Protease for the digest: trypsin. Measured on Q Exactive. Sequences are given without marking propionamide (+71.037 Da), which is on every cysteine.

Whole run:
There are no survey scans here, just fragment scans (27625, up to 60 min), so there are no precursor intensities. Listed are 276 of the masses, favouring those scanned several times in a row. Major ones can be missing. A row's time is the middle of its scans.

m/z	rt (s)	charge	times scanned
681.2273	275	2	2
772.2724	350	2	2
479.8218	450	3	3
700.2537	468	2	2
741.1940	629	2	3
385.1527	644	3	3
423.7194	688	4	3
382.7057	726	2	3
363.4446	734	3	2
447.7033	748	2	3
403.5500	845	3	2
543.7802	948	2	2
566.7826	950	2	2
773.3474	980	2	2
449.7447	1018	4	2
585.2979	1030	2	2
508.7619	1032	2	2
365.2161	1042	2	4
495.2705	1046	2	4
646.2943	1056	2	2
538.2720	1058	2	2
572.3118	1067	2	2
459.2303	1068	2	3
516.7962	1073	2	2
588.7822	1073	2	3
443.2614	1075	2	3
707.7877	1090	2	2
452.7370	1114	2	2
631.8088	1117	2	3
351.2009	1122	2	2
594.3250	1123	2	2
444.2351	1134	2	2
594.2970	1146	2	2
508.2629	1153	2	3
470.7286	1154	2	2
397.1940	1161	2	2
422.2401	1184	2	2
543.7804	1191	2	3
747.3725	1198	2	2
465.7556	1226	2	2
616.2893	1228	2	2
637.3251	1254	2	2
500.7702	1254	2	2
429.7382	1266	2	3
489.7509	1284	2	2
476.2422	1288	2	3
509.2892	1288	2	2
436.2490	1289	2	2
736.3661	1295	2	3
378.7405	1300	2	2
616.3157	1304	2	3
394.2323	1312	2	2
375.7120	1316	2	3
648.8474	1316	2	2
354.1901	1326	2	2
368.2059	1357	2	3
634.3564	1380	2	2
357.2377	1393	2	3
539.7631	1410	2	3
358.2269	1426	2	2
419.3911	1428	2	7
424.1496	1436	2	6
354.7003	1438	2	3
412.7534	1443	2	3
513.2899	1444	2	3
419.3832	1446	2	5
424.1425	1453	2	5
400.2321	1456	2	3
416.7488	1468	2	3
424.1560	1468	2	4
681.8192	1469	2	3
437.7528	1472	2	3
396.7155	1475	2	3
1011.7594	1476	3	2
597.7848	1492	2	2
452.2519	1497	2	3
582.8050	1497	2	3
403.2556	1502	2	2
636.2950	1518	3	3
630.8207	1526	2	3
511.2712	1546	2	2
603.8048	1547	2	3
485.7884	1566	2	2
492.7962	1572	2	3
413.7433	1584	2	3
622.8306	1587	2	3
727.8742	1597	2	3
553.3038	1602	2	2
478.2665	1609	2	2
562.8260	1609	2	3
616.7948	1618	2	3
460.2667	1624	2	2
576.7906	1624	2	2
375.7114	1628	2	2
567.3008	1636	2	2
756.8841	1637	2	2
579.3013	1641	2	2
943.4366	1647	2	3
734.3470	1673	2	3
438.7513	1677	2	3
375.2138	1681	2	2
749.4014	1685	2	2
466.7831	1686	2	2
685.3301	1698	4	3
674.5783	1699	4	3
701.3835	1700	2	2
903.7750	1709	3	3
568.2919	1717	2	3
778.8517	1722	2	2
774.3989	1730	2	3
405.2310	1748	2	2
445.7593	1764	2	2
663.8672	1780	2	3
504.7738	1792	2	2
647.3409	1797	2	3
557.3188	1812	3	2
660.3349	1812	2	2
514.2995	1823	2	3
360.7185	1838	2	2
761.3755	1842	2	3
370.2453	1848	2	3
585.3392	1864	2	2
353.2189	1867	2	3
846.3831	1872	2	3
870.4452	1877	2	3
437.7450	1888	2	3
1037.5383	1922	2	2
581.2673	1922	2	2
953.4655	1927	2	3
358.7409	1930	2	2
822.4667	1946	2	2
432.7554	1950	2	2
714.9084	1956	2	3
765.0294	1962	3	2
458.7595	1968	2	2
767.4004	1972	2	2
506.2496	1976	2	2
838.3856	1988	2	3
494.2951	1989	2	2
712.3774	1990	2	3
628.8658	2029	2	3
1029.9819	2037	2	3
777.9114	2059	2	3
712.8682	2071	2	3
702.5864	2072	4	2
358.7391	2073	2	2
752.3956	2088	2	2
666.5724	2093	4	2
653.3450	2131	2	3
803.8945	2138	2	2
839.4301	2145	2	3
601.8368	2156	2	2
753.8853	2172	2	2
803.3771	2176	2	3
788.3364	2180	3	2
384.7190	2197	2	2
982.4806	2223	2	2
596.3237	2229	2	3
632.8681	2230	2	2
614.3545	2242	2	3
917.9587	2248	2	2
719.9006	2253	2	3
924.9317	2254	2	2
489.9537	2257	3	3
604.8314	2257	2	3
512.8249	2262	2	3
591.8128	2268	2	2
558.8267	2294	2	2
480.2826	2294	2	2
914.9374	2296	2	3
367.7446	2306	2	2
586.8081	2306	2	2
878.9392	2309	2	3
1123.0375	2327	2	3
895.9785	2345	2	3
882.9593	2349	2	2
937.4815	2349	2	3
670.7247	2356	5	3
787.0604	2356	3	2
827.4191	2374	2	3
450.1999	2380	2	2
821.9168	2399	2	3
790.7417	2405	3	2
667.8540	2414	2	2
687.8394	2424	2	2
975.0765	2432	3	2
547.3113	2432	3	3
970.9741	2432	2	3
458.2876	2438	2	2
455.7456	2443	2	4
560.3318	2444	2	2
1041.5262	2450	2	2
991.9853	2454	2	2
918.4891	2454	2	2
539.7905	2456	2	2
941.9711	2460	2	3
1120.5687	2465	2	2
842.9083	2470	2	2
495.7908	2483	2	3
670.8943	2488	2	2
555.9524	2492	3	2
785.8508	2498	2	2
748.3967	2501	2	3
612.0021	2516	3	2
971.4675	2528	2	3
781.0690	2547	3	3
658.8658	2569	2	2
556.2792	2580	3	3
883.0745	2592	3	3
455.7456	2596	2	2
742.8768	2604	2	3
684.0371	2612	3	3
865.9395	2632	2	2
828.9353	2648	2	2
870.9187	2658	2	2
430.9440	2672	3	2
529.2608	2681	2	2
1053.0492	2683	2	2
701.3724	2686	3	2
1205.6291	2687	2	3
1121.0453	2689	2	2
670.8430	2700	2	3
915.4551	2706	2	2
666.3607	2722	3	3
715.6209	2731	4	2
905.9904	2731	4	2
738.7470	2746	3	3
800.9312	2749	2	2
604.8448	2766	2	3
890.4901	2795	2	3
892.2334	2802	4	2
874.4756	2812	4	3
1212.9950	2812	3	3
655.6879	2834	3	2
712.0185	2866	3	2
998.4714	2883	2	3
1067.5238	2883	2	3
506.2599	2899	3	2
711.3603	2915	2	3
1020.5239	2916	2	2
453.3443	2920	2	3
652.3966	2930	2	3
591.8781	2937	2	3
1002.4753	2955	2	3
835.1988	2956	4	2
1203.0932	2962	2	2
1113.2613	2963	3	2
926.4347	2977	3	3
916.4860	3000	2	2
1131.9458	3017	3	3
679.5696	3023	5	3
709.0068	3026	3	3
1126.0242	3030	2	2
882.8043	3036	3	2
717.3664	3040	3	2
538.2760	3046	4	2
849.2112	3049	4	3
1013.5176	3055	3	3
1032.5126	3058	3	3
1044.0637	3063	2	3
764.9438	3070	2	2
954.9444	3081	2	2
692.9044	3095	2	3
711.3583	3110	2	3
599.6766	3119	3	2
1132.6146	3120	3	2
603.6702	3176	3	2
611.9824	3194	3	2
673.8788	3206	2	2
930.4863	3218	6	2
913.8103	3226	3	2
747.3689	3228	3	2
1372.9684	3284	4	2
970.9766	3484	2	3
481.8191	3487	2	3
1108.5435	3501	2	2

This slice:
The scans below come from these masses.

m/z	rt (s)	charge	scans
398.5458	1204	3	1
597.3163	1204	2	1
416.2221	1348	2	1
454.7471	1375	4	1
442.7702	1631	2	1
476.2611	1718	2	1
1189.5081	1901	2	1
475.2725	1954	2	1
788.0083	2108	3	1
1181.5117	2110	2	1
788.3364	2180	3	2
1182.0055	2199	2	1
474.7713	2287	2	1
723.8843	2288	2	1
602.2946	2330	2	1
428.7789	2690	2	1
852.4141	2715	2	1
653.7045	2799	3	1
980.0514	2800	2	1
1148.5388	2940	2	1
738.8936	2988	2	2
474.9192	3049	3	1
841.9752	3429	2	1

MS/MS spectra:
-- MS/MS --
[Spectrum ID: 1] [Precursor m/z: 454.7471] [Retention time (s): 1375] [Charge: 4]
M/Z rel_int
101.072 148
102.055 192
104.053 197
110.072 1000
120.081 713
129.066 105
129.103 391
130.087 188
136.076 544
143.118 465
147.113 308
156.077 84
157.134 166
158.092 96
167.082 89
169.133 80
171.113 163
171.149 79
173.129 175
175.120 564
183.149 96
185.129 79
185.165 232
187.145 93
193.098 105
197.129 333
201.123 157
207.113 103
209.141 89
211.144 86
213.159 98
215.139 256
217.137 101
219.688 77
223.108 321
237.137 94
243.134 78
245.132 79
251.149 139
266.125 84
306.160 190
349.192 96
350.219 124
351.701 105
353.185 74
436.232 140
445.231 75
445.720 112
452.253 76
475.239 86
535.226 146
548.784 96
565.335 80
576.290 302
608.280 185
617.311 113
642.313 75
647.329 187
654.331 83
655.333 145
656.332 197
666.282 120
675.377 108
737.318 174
Candidate sequences: {"QEIVLHVVNHATYHR": "fairly confident"}
Annotation: y1 at 175.120, y3 at 475.239, y4 at 576.290, y5 at 647.329, y9 2+ at 548.784, y10 2+ at 617.311, y1-NH3 at 158.092, b3-H2O at 353.185, b4-H2O at 452.253, b5-H2O at 565.335, b6-H2O 2+ at 351.701, a1 at 101.072, VLH internal at 350.219, E immonium at 102.055, H immonium at 110.072, Y immonium at 136.076

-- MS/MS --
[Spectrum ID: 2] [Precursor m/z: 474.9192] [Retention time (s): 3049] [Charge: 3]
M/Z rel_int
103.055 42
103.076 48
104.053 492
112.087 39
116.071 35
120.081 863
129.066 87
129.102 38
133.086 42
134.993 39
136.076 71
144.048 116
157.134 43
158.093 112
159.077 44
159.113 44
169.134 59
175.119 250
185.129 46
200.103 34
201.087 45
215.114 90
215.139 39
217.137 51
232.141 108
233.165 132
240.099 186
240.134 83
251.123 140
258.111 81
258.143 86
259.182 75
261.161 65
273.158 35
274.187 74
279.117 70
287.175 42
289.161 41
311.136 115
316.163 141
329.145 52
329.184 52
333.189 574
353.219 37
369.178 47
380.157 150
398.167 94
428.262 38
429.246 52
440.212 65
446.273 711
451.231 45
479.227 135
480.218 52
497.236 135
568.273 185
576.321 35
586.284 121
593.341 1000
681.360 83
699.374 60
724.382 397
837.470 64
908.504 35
Candidate sequences: {"EQASVALMFLTGR": "confident"}
Annotation: y1 at 175.119, y2 at 232.141, y3 at 333.189, y4 at 446.273, y5 at 593.341, y6 at 724.382, y7 at 837.470, y8 at 908.504, b2 at 258.111, b3 at 329.145, b6 at 586.284, b7 at 699.374, y1-NH3 at 158.093, y2-NH3 at 215.114, y3-NH3 at 316.163, y4-H2O at 428.262, y4-NH3 at 429.246, y5-NH3 at 576.321, b2-H2O at 240.099, b3-H2O at 311.136, b4-H2O at 398.167, b5-H2O at 497.236, b6-H2O at 568.273, b7-H2O at 681.360, AL-CO internal at 157.134, AS internal at 159.077, AL internal at 185.129, QA internal at 200.103, LT internal at 215.139, FL-CO internal at 233.165, ASV-H2O internal at 240.134, MF-CO internal at 251.123, ASV internal at 258.143, FL internal at 261.161, MF internal at 279.117, ASVA internal at 329.184, M immonium at 104.053, R-NH3 immonium at 112.087, F immonium at 120.081

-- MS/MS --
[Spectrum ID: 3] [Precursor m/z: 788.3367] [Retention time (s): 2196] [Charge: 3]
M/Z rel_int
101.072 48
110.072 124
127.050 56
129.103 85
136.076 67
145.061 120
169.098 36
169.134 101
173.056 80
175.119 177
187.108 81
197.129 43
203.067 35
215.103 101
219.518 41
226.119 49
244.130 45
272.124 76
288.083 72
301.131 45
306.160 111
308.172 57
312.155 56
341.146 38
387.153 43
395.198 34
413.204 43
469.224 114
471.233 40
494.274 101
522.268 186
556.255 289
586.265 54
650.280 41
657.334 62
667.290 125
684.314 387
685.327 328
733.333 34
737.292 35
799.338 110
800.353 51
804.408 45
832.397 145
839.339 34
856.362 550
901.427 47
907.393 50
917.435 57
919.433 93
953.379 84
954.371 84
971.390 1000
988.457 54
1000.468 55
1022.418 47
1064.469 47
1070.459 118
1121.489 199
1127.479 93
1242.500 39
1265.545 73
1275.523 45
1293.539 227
Candidate sequences: {"VDGLHYFSSDN[+0.9840]GVDGDQSYMR": "confident"}
Annotation: y1 at 175.119, y2 at 306.160, y3 at 469.224, y4 at 556.255, y5 at 684.314, y6 at 799.338, y7 at 856.362, y8 at 971.390, y9 at 1070.459, y10 at 1127.479, y11 at 1242.500, b2 at 215.103, b3 at 272.124, b5 at 522.268, b6 at 685.327, b7 at 832.397, b8 at 919.433, b10 at 1121.489, b12 at 1293.539, y5-NH3 at 667.290, y7-NH3 at 839.339, y8-H2O at 953.379, y8-NH3 at 954.371, b8-H2O at 901.427, b9-H2O at 988.457, b12-H2O at 1275.523, a2 at 187.108, a3 at 244.130, a5 at 494.274, a6 at 657.334, a7 at 804.408, a12 at 1265.545, DG-CO internal at 145.061, DG internal at 173.056, SD internal at 203.067, DN[+0.9840]G internal at 288.083, HY internal at 301.131, GLH internal at 308.172, DN[+0.9840]GV internal at 387.153, GLHY internal at 471.233, Q immonium at 101.072, H immonium at 110.072, Y immonium at 136.076

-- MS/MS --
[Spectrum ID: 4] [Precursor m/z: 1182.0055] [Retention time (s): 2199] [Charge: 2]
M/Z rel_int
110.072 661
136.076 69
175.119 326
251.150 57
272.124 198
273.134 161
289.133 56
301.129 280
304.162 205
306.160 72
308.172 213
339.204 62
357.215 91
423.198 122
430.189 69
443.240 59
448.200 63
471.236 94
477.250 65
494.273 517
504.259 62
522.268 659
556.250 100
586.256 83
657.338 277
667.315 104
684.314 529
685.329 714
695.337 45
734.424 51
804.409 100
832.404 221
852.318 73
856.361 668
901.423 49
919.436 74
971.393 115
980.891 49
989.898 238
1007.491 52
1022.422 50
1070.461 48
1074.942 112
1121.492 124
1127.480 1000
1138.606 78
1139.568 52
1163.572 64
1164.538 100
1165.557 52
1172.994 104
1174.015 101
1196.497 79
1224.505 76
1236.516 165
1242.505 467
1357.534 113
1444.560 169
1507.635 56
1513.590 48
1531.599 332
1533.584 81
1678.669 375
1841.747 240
Same neutral mass as scan 3, in a different charge state and at about the same time. Shared peaks include scan 3's y2, y4, y5, y7, y8, y9, y10 and y11.
Candidate sequences: {"VDGLHYFSSDN[+0.9840]GVDGDQSYMR": "confident"}
Annotation: y1 at 175.119, y2 at 306.160, y4 at 556.250, y5 at 684.314, y7 at 856.361, y8 at 971.393, y9 at 1070.461, y10 at 1127.480, y11 at 1242.505, y12 at 1357.534, y13 at 1444.560, y14 at 1531.599, y15 at 1678.669, y16 at 1841.747, y17 2+ at 989.898, y19 2+ at 1074.942, b3 at 272.124, b5 at 522.268, b6 at 685.329, b7 at 832.404, b8 at 919.436, b10 at 1121.492, b11 at 1236.516, b14 at 1507.635, y2-NH3 at 289.133, y11-H2O at 1224.505, y14-H2O at 1513.590, y17-H2O 2+ at 980.891, b5-H2O at 504.259, b6-H2O at 667.315, b8-H2O at 901.423, a5 at 494.273, a6 at 657.338, a7 at 804.409, parent-H2O 2+ at 1172.994, LH internal at 251.150, HY-CO internal at 273.134, HY internal at 301.129, GLH internal at 308.172, DGLH internal at 423.198, HYF internal at 448.200, GLHY internal at 471.236, H immonium at 110.072, Y immonium at 136.076

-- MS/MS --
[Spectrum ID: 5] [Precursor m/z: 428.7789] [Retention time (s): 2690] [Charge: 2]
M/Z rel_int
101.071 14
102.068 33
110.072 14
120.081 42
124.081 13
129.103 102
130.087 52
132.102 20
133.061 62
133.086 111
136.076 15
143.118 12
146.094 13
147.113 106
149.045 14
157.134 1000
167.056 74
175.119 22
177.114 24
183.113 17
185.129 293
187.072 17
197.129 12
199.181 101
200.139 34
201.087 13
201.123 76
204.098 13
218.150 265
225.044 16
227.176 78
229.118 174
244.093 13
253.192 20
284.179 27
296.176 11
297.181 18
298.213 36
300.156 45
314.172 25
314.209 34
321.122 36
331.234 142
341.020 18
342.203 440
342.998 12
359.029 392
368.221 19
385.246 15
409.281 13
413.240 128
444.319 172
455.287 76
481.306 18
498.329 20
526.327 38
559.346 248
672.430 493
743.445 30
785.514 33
Candidate sequences: {"ALLDLLAK": "tentative", "ALIDLIAK": "tentative"}
Annotation (first sequence): y1 at 147.113, y2 at 218.150, y3 at 331.234, y4 at 444.319, y5 at 559.346, y6 at 672.430, y7 at 785.514, b2 at 185.129, b3 at 298.213, b4 at 413.240, b5 at 526.327, y1-H2O at 129.103, y1-NH3 at 130.087, y2-H2O at 200.139, y2-NH3 at 201.123, y3-NH3 at 314.209, a2 at 157.134, a4 at 385.246, a5 at 498.329, LL-CO internal at 199.181, LL internal at 227.176, LD internal at 229.118, LLD internal at 342.203, LLDL internal at 455.287

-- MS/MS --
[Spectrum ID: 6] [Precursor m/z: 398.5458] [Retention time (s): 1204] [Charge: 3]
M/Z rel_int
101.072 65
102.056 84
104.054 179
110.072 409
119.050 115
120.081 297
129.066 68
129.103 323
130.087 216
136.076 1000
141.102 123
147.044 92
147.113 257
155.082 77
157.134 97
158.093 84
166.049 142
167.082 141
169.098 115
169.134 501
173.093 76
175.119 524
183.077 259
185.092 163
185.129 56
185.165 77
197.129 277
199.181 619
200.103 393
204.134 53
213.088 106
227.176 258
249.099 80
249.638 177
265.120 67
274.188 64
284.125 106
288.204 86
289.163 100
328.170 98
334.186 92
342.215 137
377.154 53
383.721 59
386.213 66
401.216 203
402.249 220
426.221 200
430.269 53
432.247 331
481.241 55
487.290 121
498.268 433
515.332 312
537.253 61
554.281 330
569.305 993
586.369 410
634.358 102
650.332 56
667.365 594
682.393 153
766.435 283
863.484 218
Candidate sequences: {"AQMPVLQHNR": "confident"}
Annotation: y1 at 175.119, y2 at 289.163, y3 at 426.221, y4 at 554.281, y5 at 667.365, y5 2+ at 334.186, y6 at 766.435, y6 2+ at 383.721, y7 at 863.484, y7 2+ at 432.247, b2 at 200.103, y1-NH3 at 158.093, y4-NH3 at 537.253, y5-NH3 at 650.332, b2-NH3 at 183.077, MPV internal at 328.170, Q immonium at 101.072, M immonium at 104.054, H immonium at 110.072

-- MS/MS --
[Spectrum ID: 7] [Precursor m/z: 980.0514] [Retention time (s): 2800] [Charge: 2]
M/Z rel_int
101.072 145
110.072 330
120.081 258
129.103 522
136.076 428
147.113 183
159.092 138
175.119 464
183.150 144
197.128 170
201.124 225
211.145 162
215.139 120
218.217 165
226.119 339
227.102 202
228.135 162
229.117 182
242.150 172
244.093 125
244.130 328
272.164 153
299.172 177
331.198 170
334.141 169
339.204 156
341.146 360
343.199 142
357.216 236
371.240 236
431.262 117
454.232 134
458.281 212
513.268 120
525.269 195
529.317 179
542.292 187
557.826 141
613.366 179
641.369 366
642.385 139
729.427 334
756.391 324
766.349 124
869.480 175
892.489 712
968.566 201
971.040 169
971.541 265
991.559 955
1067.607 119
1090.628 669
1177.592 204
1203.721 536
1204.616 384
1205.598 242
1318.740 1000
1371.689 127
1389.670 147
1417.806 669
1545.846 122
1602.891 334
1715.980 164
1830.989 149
Candidate sequences: {"KDLGQVDLVVYSLASPVR": "confident"}
Annotation: y1 at 175.119, y3 at 371.240, y4 at 458.281, y5 at 529.317, y6 at 642.385, y7 at 729.427, y8 at 892.489, y9 at 991.559, y10 at 1090.628, y11 at 1203.721, y12 at 1318.740, y13 at 1417.806, y14 at 1545.846, y15 at 1602.891, y16 at 1715.980, y17 at 1830.989, b2 at 244.130, b3 at 357.216, b5 at 542.292, b6 at 641.369, b7 at 756.391, b8 at 869.480, b10 at 1067.607, b2-H2O at 226.119, b2-NH3 at 227.102, b3-H2O at 339.204, b5-NH3 at 525.269, a6 at 613.366, parent-H2O 2+ at 971.040, parent-NH3 2+ at 971.541, PV internal at 197.128, SL internal at 201.124, QV internal at 228.135, DL internal at 229.117, SLA internal at 272.164, LGQ internal at 299.172, Q immonium at 101.072, Y immonium at 136.076

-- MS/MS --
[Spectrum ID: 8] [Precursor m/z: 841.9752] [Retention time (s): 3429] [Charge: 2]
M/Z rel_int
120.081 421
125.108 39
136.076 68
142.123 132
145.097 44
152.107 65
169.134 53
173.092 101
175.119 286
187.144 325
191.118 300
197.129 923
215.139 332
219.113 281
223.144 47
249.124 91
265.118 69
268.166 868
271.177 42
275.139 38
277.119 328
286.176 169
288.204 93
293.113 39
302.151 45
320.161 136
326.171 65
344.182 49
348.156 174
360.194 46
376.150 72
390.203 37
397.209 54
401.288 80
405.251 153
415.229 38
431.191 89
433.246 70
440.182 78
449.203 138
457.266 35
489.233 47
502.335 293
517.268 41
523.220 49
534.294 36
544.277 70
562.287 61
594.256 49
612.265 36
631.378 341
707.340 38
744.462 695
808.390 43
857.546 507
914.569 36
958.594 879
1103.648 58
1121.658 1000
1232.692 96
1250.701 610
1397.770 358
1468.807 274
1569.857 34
Candidate sequences: {"LTAFEYTIIETLIR": "confident"}
Annotation: y1 at 175.119, y2 at 288.204, y3 at 401.288, y4 at 502.335, y5 at 631.378, y6 at 744.462, y7 at 857.546, y8 at 958.594, y9 at 1121.658, y10 at 1250.701, y11 at 1397.770, y12 at 1468.807, y13 at 1569.857, b2 at 215.139, b3 at 286.176, b4 at 433.246, b5 at 562.287, y2-NH3 at 271.177, y9-H2O at 1103.648, y10-H2O at 1232.692, b2-H2O at 197.129, b3-H2O at 268.166, b5-H2O at 544.277, b6-H2O at 707.340, b7-H2O at 808.390, a2 at 187.144, a4 at 405.251, a5 at 534.294, TA-CO internal at 145.097, TA internal at 173.092, AF-CO internal at 191.118, AF internal at 219.113, FE-CO internal at 249.124, YT internal at 265.118, FE internal at 277.119, EY internal at 293.113, TAF-H2O internal at 302.151, TAF internal at 320.161, IET-H2O internal at 326.171, IET internal at 344.182, AFE internal at 348.156, FEY internal at 440.182, TAFE internal at 449.203, TIIE internal at 457.266, F immonium at 120.081, Y immonium at 136.076

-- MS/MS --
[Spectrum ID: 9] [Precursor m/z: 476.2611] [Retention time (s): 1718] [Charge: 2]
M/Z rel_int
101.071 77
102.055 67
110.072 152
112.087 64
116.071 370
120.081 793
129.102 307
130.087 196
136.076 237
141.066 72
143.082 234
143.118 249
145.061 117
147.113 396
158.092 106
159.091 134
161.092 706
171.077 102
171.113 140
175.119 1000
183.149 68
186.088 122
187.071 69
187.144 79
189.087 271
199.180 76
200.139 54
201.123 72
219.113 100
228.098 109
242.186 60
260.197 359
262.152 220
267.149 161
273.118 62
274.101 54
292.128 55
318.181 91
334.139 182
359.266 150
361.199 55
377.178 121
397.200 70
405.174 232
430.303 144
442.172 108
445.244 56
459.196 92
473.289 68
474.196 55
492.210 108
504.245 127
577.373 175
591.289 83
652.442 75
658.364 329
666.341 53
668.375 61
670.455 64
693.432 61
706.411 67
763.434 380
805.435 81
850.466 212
Candidate sequences: {"TSGEFAVLK": "confident"}
Annotation: y1 at 147.113, y2 at 260.197, y3 at 359.266, y4 at 430.303, y5 at 577.373, y6 at 706.411, y7 at 763.434, y8 at 850.466, b2 at 189.087, y1-H2O at 129.102, y1-NH3 at 130.087, y2-H2O at 242.186, b2-H2O at 171.077, b3-H2O at 228.098, a2 at 161.092, SGE internal at 274.101, FAV internal at 318.181, GEF internal at 334.139, E immonium at 102.055, F immonium at 120.081

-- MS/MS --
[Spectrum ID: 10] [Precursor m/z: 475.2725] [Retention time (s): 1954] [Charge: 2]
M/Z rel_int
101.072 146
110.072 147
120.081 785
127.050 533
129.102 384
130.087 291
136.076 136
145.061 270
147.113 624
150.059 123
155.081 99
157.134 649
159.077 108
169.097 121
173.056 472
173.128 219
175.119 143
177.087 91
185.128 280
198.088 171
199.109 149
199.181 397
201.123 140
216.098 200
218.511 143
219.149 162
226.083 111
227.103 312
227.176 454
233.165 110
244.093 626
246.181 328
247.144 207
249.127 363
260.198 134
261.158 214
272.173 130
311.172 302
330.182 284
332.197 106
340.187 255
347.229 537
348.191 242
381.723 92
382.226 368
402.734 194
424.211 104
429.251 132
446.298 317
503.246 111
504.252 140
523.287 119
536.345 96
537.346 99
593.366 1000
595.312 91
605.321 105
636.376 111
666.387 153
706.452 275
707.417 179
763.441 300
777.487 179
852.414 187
Candidate sequences: {"GDALFVTVK": "confident"}
Annotation: y1 at 147.113, y2 at 246.181, y3 at 347.229, y4 at 446.298, y5 at 593.366, y6 at 706.452, y7 at 777.487, b2 at 173.056, b3 at 244.093, y1-H2O at 129.102, y1-NH3 at 130.087, b3-H2O at 226.083, a2 at 145.061, a3 at 216.098, FVT-H2O internal at 330.182, ALF internal at 332.197, FVT internal at 348.191, F immonium at 120.081
Apparently also in the isolation window: FPAIVYGGK/2 at m/z 476.27, with y3 at 261.158, b4 at 429.251, y5 at 523.287, y6 at 636.376

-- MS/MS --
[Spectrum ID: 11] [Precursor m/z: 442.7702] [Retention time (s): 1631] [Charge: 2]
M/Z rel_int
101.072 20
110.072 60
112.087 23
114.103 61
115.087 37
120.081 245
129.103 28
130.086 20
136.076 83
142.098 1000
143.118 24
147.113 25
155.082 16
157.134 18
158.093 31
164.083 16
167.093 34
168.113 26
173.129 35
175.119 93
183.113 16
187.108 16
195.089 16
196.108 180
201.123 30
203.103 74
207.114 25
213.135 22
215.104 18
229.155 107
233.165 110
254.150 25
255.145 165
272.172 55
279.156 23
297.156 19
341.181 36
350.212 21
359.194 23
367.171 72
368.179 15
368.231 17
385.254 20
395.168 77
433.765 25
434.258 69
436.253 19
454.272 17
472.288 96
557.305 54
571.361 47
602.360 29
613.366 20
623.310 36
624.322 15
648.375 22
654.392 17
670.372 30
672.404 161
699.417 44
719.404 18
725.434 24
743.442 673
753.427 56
Candidate sequences: {"ITERLPR": "tentative"}
Annotation: y1 at 175.119, y2 at 272.172, y3 at 385.254, b5 at 613.366, y1-NH3 at 158.093, y2-NH3 at 255.145, y3-NH3 at 368.231, y6-H2O at 753.427, parent-H2O 2+ at 433.765, parent-NH3 2+ at 434.258, R-NH3 immonium at 112.087

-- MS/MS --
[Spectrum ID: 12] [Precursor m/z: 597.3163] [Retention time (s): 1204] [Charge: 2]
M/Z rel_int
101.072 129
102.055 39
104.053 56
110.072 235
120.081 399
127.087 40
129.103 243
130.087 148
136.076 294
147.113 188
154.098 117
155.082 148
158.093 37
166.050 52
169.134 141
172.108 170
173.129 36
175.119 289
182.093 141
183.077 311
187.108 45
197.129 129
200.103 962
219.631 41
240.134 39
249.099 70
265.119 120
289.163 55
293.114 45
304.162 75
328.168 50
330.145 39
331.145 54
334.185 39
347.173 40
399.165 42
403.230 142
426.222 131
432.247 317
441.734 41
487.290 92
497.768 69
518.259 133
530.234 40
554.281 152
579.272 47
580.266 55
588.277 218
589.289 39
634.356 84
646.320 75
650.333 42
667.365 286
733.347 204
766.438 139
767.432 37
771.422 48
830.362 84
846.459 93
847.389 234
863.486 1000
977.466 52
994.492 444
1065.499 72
The same neutral mass as scan 6, at another charge and at about the same time. The peaks in common include that scan's y2, y3, y4, y5, y5 2+, y6, y7 and y7 2+.
Candidate sequences: {"AQMPVLQHNR": "confident"}
Annotation: y1 at 175.119, y2 at 289.163, y3 at 426.222, y4 at 554.281, y5 at 667.365, y5 2+ at 334.185, y6 at 766.438, y7 at 863.486, y7 2+ at 432.247, y8 2+ at 497.768, b2 at 200.103, b3 at 331.145, y1-NH3 at 158.093, y5-NH3 at 650.333, y7-NH3 at 846.459, b2-H2O at 182.093, b2-NH3 at 183.077, a2 at 172.108, PV-CO internal at 169.134, PV internal at 197.129, MPV internal at 328.168, Q immonium at 101.072, M immonium at 104.053, H immonium at 110.072
Apparently also in the isolation window: QAFNSQDVER/2 at m/z 597.28, with y2 at 304.162, b3 at 347.173, y3 at 403.230, y4 at 518.259, y5 at 646.320, y6 at 733.347, y7 at 847.389, y9 at 1065.499

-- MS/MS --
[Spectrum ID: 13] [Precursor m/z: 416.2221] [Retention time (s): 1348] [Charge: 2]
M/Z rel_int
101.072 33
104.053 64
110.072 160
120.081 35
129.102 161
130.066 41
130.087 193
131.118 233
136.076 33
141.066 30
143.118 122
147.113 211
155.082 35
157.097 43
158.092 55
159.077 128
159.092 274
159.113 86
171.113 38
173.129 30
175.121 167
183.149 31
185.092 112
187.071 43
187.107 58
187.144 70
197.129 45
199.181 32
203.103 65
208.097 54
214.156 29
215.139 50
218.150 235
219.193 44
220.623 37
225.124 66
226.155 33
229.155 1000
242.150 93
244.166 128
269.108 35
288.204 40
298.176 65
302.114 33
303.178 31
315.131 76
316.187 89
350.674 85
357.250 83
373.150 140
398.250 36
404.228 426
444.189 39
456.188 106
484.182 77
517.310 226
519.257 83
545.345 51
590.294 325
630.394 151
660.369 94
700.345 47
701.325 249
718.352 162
Candidate sequences: {"IQADWAK": "confident"}
Annotation: y1 at 147.113, y2 at 218.150, y3 at 404.228, y4 at 519.257, y5 at 590.294, y6 at 718.352, b2 at 242.150, y1-H2O at 129.102, y1-NH3 at 130.087, y6-H2O at 700.345, y6-NH3 at 701.325, y6-H2O 2+ at 350.674, b2-NH3 at 225.124, a2 at 214.156, QAD internal at 315.131, ADW internal at 373.150, ADWA internal at 444.189, Q immonium at 101.072, W immonium at 159.092

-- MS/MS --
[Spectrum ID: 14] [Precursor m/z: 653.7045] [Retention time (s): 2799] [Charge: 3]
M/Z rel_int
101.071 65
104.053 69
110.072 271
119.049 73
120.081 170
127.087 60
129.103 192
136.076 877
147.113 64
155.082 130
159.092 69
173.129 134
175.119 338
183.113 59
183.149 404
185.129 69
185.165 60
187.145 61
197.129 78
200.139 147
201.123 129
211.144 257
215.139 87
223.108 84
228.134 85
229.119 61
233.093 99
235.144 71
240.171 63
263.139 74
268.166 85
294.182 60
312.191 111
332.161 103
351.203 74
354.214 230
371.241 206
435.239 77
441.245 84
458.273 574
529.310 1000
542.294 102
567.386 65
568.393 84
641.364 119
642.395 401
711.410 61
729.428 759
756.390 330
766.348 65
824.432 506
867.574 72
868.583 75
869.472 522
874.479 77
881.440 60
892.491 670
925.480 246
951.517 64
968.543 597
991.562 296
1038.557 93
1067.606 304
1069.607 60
Same neutral mass as scan 7, in a different charge state and at about the same time. The peaks in common include that scan's y1, y3, y4, y5, y6, y7, y8 and y9.
Candidate sequences: {"KDLGQVDLVVYSLASPVR": "confident"}
Annotation: y1 at 175.119, y3 at 371.241, y4 at 458.273, y5 at 529.310, y6 at 642.395, y7 at 729.428, y8 at 892.491, y9 at 991.562, b5 at 542.294, b6 at 641.364, b7 at 756.390, b8 at 869.472, b8 2+ at 435.239, b9 at 968.543, b10 at 1067.606, y3-NH3 at 354.214, y4-NH3 at 441.245, y7-H2O at 711.410, y8-H2O at 874.479, b5-NH3 2+ at 263.139, b9-NH3 at 951.517, SL-CO internal at 173.129, SL-H2O internal at 183.113, LA internal at 185.129, PV internal at 197.129, QV-CO internal at 200.139, SL internal at 201.123, QV internal at 228.134, DL internal at 229.119, Q immonium at 101.071, Y immonium at 136.076

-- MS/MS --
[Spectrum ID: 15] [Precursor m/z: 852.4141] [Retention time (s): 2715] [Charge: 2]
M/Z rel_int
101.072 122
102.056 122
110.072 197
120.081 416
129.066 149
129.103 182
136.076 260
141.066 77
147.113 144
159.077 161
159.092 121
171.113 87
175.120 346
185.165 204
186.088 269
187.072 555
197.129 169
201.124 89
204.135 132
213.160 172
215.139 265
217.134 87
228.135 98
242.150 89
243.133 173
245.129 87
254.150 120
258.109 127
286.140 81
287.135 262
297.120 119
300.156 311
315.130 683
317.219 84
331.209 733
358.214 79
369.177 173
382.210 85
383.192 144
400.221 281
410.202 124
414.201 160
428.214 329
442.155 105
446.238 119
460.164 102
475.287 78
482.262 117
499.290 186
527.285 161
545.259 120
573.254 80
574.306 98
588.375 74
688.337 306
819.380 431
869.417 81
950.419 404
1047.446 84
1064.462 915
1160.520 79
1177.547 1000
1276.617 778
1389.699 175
Candidate sequences: {"GAGEIVLNMMNQDGVR": "confident"}
Annotation: y1 at 175.120, y3 at 331.209, y4 at 446.238, y6 at 688.337, y7 at 819.380, y8 at 950.419, y9 at 1064.462, y10 at 1177.547, y11 at 1276.617, y12 at 1389.699, b2 at 129.066, b3 at 186.088, b4 at 315.130, b5 at 428.214, b6 at 527.285, y9-NH3 at 1047.446, y10-NH3 at 1160.520, b4-H2O at 297.120, b5-H2O at 410.202, a2 at 101.072, a4 at 287.135, a5 at 400.221, a6 at 499.290, GE-CO internal at 159.077, IV-CO internal at 185.165, GE internal at 187.072, IV internal at 213.160, EI-CO internal at 215.139, LN internal at 228.135, EI internal at 243.133, AGE internal at 258.109, GEI internal at 300.156, E immonium at 102.056

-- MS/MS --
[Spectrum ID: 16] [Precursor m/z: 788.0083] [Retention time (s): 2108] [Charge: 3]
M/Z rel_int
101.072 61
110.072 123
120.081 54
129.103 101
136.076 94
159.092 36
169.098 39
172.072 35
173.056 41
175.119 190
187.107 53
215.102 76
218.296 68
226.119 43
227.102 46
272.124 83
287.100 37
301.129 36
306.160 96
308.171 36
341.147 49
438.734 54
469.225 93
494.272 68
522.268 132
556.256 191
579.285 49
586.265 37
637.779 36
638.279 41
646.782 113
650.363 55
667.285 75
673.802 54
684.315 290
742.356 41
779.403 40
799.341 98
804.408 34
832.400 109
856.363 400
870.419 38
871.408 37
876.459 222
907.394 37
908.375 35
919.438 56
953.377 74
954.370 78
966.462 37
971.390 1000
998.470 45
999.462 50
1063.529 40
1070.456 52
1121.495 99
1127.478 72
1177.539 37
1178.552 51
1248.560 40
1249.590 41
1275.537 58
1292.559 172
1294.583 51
Compared with scan 3, the neutral mass is about 0.99 Da lighter. Shared peaks include that scan's y3, y4, y5, y6, y7, y8, y9 and y10. Shifted by that mass: scan 3's b12 to 1292.559.
Candidate sequences: {"VDGLHYFSSDNGVDGDQSYMR": "confident"}
Annotation: y1 at 175.119, y2 at 306.160, y3 at 469.225, y4 at 556.256, y5 at 684.315, y6 at 799.341, y7 at 856.363, y8 at 971.390, y9 at 1070.456, y10 at 1127.478, b2 at 215.102, b3 at 272.124, b5 at 522.268, b7 at 832.400, b8 at 919.438, b10 at 1121.495, b12 at 1292.559, b12 2+ at 646.782, y5-NH3 at 667.285, y8-H2O at 953.377, y8-NH3 at 954.370, b12-NH3 at 1275.537, b12-H2O 2+ at 637.779, a2 at 187.107, a5 at 494.272, a7 at 804.408, NG internal at 172.072, DG internal at 173.056, DNG internal at 287.100, HY internal at 301.129, GLH internal at 308.171, Q immonium at 101.072, H immonium at 110.072, F immonium at 120.081, Y immonium at 136.076, b12-H2O 2+ isotope at 638.279
Apparently also in the isolation window: EIHQAYQQLADGEPEASFAVR/3 at m/z 787.05, with b5 at 579.285, y6 at 650.363, b6 at 742.356, y7 at 779.403, y8 at 876.459, b8 at 998.470

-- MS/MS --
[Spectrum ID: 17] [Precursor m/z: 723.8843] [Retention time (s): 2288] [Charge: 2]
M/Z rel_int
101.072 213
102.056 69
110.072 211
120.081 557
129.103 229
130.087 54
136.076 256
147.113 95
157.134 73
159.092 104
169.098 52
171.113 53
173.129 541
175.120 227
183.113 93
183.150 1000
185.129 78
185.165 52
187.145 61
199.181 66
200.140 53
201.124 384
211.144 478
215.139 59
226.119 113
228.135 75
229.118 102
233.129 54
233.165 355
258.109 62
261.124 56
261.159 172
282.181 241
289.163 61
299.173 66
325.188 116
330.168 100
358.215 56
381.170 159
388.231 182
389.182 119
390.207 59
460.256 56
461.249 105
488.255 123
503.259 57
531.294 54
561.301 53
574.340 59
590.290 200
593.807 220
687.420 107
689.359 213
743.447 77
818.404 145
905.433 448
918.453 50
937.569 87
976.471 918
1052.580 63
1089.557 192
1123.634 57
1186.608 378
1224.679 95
Candidate sequences: {"FLPIASEVSDVNR": "confident"}
Annotation: y1 at 175.120, y2 at 289.163, y3 at 388.231, y4 at 503.259, y5 at 590.290, y6 at 689.359, y7 at 818.404, y8 at 905.433, y9 at 976.471, y10 at 1089.557, y11 at 1186.608, y11 2+ at 593.807, b2 at 261.159, b3 at 358.215, a2 at 233.165, PIA internal at 282.181, E immonium at 102.056, F immonium at 120.081

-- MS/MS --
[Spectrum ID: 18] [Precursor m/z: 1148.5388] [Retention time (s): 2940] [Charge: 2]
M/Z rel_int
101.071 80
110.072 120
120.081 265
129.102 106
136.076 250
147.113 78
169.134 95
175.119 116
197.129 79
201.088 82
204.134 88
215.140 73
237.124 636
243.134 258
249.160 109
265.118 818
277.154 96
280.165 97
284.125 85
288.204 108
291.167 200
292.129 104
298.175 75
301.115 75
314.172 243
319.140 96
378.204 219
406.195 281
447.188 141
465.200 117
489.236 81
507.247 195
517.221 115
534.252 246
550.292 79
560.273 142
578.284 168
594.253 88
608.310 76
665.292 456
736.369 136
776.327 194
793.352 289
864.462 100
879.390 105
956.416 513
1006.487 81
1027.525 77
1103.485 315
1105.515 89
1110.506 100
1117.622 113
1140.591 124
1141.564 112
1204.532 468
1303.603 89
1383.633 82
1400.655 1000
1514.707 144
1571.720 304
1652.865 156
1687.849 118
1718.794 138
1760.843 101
Candidate sequences: {"TYIEAFGNPVTFYQMQDSGK": "confident"}
Annotation: y1 at 147.113, y2 at 204.134, y3 at 291.167, y4 at 406.195, y5 at 534.252, y6 at 665.292, y7 at 793.352, y8 at 956.416, y9 at 1103.485, y10 at 1204.532, y11 at 1303.603, y12 at 1400.655, y13 at 1514.707, y14 at 1571.720, y15 at 1718.794, b2 at 265.118, b3 at 378.204, b4 at 507.247, b5 at 578.284, y1-H2O at 129.102, y5-NH3 at 517.221, y7-NH3 at 776.327, y10-NH3 2+ at 594.253, y12-NH3 at 1383.633, b4-H2O at 489.236, b5-H2O at 560.273, b8-NH3 at 879.390, a2 at 237.124, a5 at 550.292, PV-CO internal at 169.134, PV internal at 197.129, EA internal at 201.088, IE-CO internal at 215.140, IE internal at 243.134, YI-CO internal at 249.160, YI internal at 277.154, PVT-H2O internal at 280.165, YQ internal at 292.129, PVT internal at 298.175, IEA internal at 314.172, FGN internal at 319.140, PVTFY internal at 608.310, PVTFYQ internal at 736.369, Q immonium at 101.071, F immonium at 120.081, Y immonium at 136.076

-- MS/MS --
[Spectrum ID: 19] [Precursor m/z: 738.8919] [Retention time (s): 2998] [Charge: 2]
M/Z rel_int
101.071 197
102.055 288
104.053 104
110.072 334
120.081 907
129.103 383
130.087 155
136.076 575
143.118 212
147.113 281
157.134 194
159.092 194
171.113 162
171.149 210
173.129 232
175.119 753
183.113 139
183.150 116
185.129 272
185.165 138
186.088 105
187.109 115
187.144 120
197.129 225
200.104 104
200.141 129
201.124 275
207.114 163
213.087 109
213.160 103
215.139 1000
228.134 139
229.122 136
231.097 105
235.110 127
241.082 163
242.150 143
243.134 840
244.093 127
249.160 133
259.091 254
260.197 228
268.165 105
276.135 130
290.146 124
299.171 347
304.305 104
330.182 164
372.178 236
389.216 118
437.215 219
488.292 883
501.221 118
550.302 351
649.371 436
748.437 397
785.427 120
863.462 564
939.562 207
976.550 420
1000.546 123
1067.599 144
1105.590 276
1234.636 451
Candidate sequences: {"LEEELDVVLFDR": "fairly confident"}
Annotation: y1 at 175.119, y2 at 290.146, y3 at 437.215, y4 at 550.302, y5 at 649.371, y6 at 748.437, y7 at 863.462, y8 at 976.550, y9 at 1105.590, y10 at 1234.636, b2 at 243.134, b3 at 372.178, b4 at 501.221, a2 at 215.139, VL-CO internal at 185.165, VL internal at 213.160, EE-CO internal at 231.097, EE-H2O internal at 241.082, EE internal at 259.091, E immonium at 102.055, F immonium at 120.081

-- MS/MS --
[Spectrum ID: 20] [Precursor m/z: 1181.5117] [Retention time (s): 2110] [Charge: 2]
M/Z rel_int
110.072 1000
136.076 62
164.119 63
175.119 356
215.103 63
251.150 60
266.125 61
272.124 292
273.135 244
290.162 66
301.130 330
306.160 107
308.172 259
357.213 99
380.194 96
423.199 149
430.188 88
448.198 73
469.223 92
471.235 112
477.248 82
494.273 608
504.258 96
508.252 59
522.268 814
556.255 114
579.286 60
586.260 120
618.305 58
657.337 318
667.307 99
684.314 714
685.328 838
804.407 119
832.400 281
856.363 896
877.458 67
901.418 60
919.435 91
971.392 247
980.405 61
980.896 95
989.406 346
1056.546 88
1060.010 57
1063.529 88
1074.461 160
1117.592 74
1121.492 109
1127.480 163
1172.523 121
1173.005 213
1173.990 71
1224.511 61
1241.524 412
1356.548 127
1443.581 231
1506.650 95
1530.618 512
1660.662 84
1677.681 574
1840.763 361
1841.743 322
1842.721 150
Same neutral mass as scan 16, in a different charge state and at about the same time. Recurring here: that scan's y1, y2, y3, y4, y5, y7, y8 and y10.
Candidate sequences: {"VDGLHYFSSDNGVDGDQSYMR": "confident"}
Annotation: y1 at 175.119, y2 at 306.160, y3 at 469.223, y4 at 556.255, y5 at 684.314, y7 at 856.363, y8 at 971.392, y10 at 1127.480, y11 at 1241.524, y12 at 1356.548, y13 at 1443.581, y14 at 1530.618, y15 at 1677.681, y16 at 1840.763, y17 2+ at 989.406, y19 2+ at 1074.461, b2 at 215.103, b3 at 272.124, b5 at 522.268, b6 at 685.328, b7 at 832.400, b8 at 919.435, b10 at 1121.492, b14 at 1506.650, y17-H2O 2+ at 980.405, y17-NH3 2+ at 980.896, b5-H2O at 504.258, b8-H2O at 901.418, a5 at 494.273, a6 at 657.337, a7 at 804.407, parent-NH3 2+ at 1173.005, LH internal at 251.150, HY-CO internal at 273.135, HY internal at 301.130, GLH internal at 308.172, DGLH internal at 423.199, HYF internal at 448.198, GLHY internal at 471.235, H immonium at 110.072, Y immonium at 136.076

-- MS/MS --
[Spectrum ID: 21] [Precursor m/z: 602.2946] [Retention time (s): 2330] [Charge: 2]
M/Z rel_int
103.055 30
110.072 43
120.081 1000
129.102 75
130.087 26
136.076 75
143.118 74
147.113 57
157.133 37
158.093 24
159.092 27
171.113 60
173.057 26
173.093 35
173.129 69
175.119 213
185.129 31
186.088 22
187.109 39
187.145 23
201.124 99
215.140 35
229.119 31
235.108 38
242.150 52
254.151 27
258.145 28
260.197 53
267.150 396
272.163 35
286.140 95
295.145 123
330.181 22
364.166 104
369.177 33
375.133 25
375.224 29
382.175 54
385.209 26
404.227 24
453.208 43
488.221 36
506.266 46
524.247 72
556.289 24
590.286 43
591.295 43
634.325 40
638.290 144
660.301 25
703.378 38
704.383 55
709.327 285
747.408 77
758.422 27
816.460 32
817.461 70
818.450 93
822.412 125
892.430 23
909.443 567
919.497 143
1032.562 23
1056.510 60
Candidate sequences: {"FFSLANAYDR": "confident"}
Annotation: y1 at 175.119, y3 at 453.208, y4 at 524.247, y5 at 638.290, y6 at 709.327, y7 at 822.412, y8 at 909.443, y9 at 1056.510, b2 at 295.145, b3 at 382.175, y1-NH3 at 158.093, b3-H2O at 364.166, a2 at 267.150, LA-CO internal at 157.133, SL-CO internal at 173.129, LA internal at 185.129, AN internal at 186.088, SL internal at 201.124, FS internal at 235.108, F immonium at 120.081, Y immonium at 136.076
Apparently also in the isolation window: DGITALQMDIK/2 at m/z 602.82, with y1 at 147.113, b2 at 173.057, y2 at 260.197, b3 at 286.140, y3 at 375.224, y4 at 506.266, y5 at 634.325, y6 at 747.408, y7 at 818.450, y8 at 919.497

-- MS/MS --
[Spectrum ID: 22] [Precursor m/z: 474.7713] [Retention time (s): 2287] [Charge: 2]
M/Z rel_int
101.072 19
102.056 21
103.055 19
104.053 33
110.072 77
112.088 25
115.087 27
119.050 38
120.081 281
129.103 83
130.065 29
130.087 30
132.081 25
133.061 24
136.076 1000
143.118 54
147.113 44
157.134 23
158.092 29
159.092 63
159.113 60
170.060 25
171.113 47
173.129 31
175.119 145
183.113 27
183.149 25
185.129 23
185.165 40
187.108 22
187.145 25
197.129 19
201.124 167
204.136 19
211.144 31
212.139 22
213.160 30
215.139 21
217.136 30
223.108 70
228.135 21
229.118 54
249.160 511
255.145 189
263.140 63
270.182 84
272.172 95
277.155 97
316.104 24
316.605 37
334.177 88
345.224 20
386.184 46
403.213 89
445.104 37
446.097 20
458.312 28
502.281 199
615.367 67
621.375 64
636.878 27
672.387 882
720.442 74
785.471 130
Candidate sequences: {"YLGLVMPR": "fairly confident"}
Annotation: y1 at 175.119, y2 at 272.172, y3 at 403.213, y4 at 502.281, y5 at 615.367, y6 at 672.387, y7 at 785.471, b2 at 277.155, b3 at 334.177, y1-NH3 at 158.092, y2-NH3 at 255.145, y3-NH3 at 386.184, a2 at 249.160, LG-CO internal at 143.118, LG internal at 171.113, LV-CO internal at 185.165, LV internal at 213.160, GLV internal at 270.182, M immonium at 104.053, R-NH3 immonium at 112.088, Y immonium at 136.076

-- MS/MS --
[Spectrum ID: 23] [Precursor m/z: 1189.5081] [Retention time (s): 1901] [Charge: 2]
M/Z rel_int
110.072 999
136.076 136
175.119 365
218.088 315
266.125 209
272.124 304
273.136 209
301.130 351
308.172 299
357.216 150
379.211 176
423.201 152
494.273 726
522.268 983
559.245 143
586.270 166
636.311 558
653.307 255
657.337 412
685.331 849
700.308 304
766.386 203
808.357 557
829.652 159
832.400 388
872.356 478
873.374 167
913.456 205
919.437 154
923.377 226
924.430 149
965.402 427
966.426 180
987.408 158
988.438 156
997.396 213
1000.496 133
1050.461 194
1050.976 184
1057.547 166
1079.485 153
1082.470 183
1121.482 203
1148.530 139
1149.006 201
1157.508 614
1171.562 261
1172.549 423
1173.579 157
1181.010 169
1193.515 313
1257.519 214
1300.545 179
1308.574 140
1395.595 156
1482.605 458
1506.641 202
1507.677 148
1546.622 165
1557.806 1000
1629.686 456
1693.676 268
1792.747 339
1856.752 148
Relative to scan 20, the neutral mass is about 15.99 Da heavier. Shared peaks include that scan's b3, b5, b6, b7, b8, b10, b14 and y1. Shifted by that mass: that scan's y5 to 700.308, y7 to 872.356, y11 to 1257.519, y14 to 1546.622, y15 to 1693.676.
Candidate sequences: {"VDGLHYFSSDNGVDGDQSYM[+15.9949]R": "confident"}
Annotation: y1 at 175.119, y5 at 700.308, y7 at 872.356, y11 at 1257.519, y14 at 1546.622, y15 at 1693.676, y16 at 1856.752, y17 2+ at 997.396, y19 2+ at 1082.470, b3 at 272.124, b5 at 522.268, b6 at 685.331, b7 at 832.400, b8 at 919.437, b10 at 1121.482, b14 at 1506.641, y5-CH4SO at 636.311, y7-CH4SO at 808.357, y11-CH4SO at 1193.515, y14-CH4SO at 1482.605, y15-CH4SO at 1629.686, y16-CH4SO at 1792.747, y17-CH4SO 2+ at 965.402, y19-CH4SO 2+ at 1050.461, b9-H2O at 988.438, a5 at 494.273, a6 at 657.337, parent-CH4SO 2+ at 1157.508, parent-NH3 2+ at 1181.010, GLH internal at 308.172, DGLH internal at 423.201, H immonium at 110.072, Y immonium at 136.076

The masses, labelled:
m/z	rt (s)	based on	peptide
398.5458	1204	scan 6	AQMPVLQHNR
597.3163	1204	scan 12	AQMPVLQHNR
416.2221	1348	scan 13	IQADWAK
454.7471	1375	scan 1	QEIVLHVVNHATYHR
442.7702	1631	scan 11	ITERLPR (uncertain)
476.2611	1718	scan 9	TSGEFAVLK
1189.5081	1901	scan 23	VDGLHYFSSDNGVDGDQSYM[+15.9949]R
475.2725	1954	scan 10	GDALFVTVK
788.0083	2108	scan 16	VDGLHYFSSDNGVDGDQSYMR
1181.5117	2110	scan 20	VDGLHYFSSDNGVDGDQSYMR
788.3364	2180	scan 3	VDGLHYFSSDN[+0.9840]GVDGDQSYMR
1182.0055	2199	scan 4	VDGLHYFSSDN[+0.9840]GVDGDQSYMR
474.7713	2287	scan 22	YLGLVMPR
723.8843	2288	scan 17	FLPIASEVSDVNR
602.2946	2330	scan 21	FFSLANAYDR
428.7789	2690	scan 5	ALLDLLAK (I or L uncertain)
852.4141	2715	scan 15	GAGEIVLNMMNQDGVR
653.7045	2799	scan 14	KDLGQVDLVVYSLASPVR
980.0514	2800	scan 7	KDLGQVDLVVYSLASPVR
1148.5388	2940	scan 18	TYIEAFGNPVTFYQMQDSGK
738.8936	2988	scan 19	LEEELDVVLFDR
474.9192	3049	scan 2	EQASVALMFLTGR
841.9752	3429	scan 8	LTAFEYTIIETLIR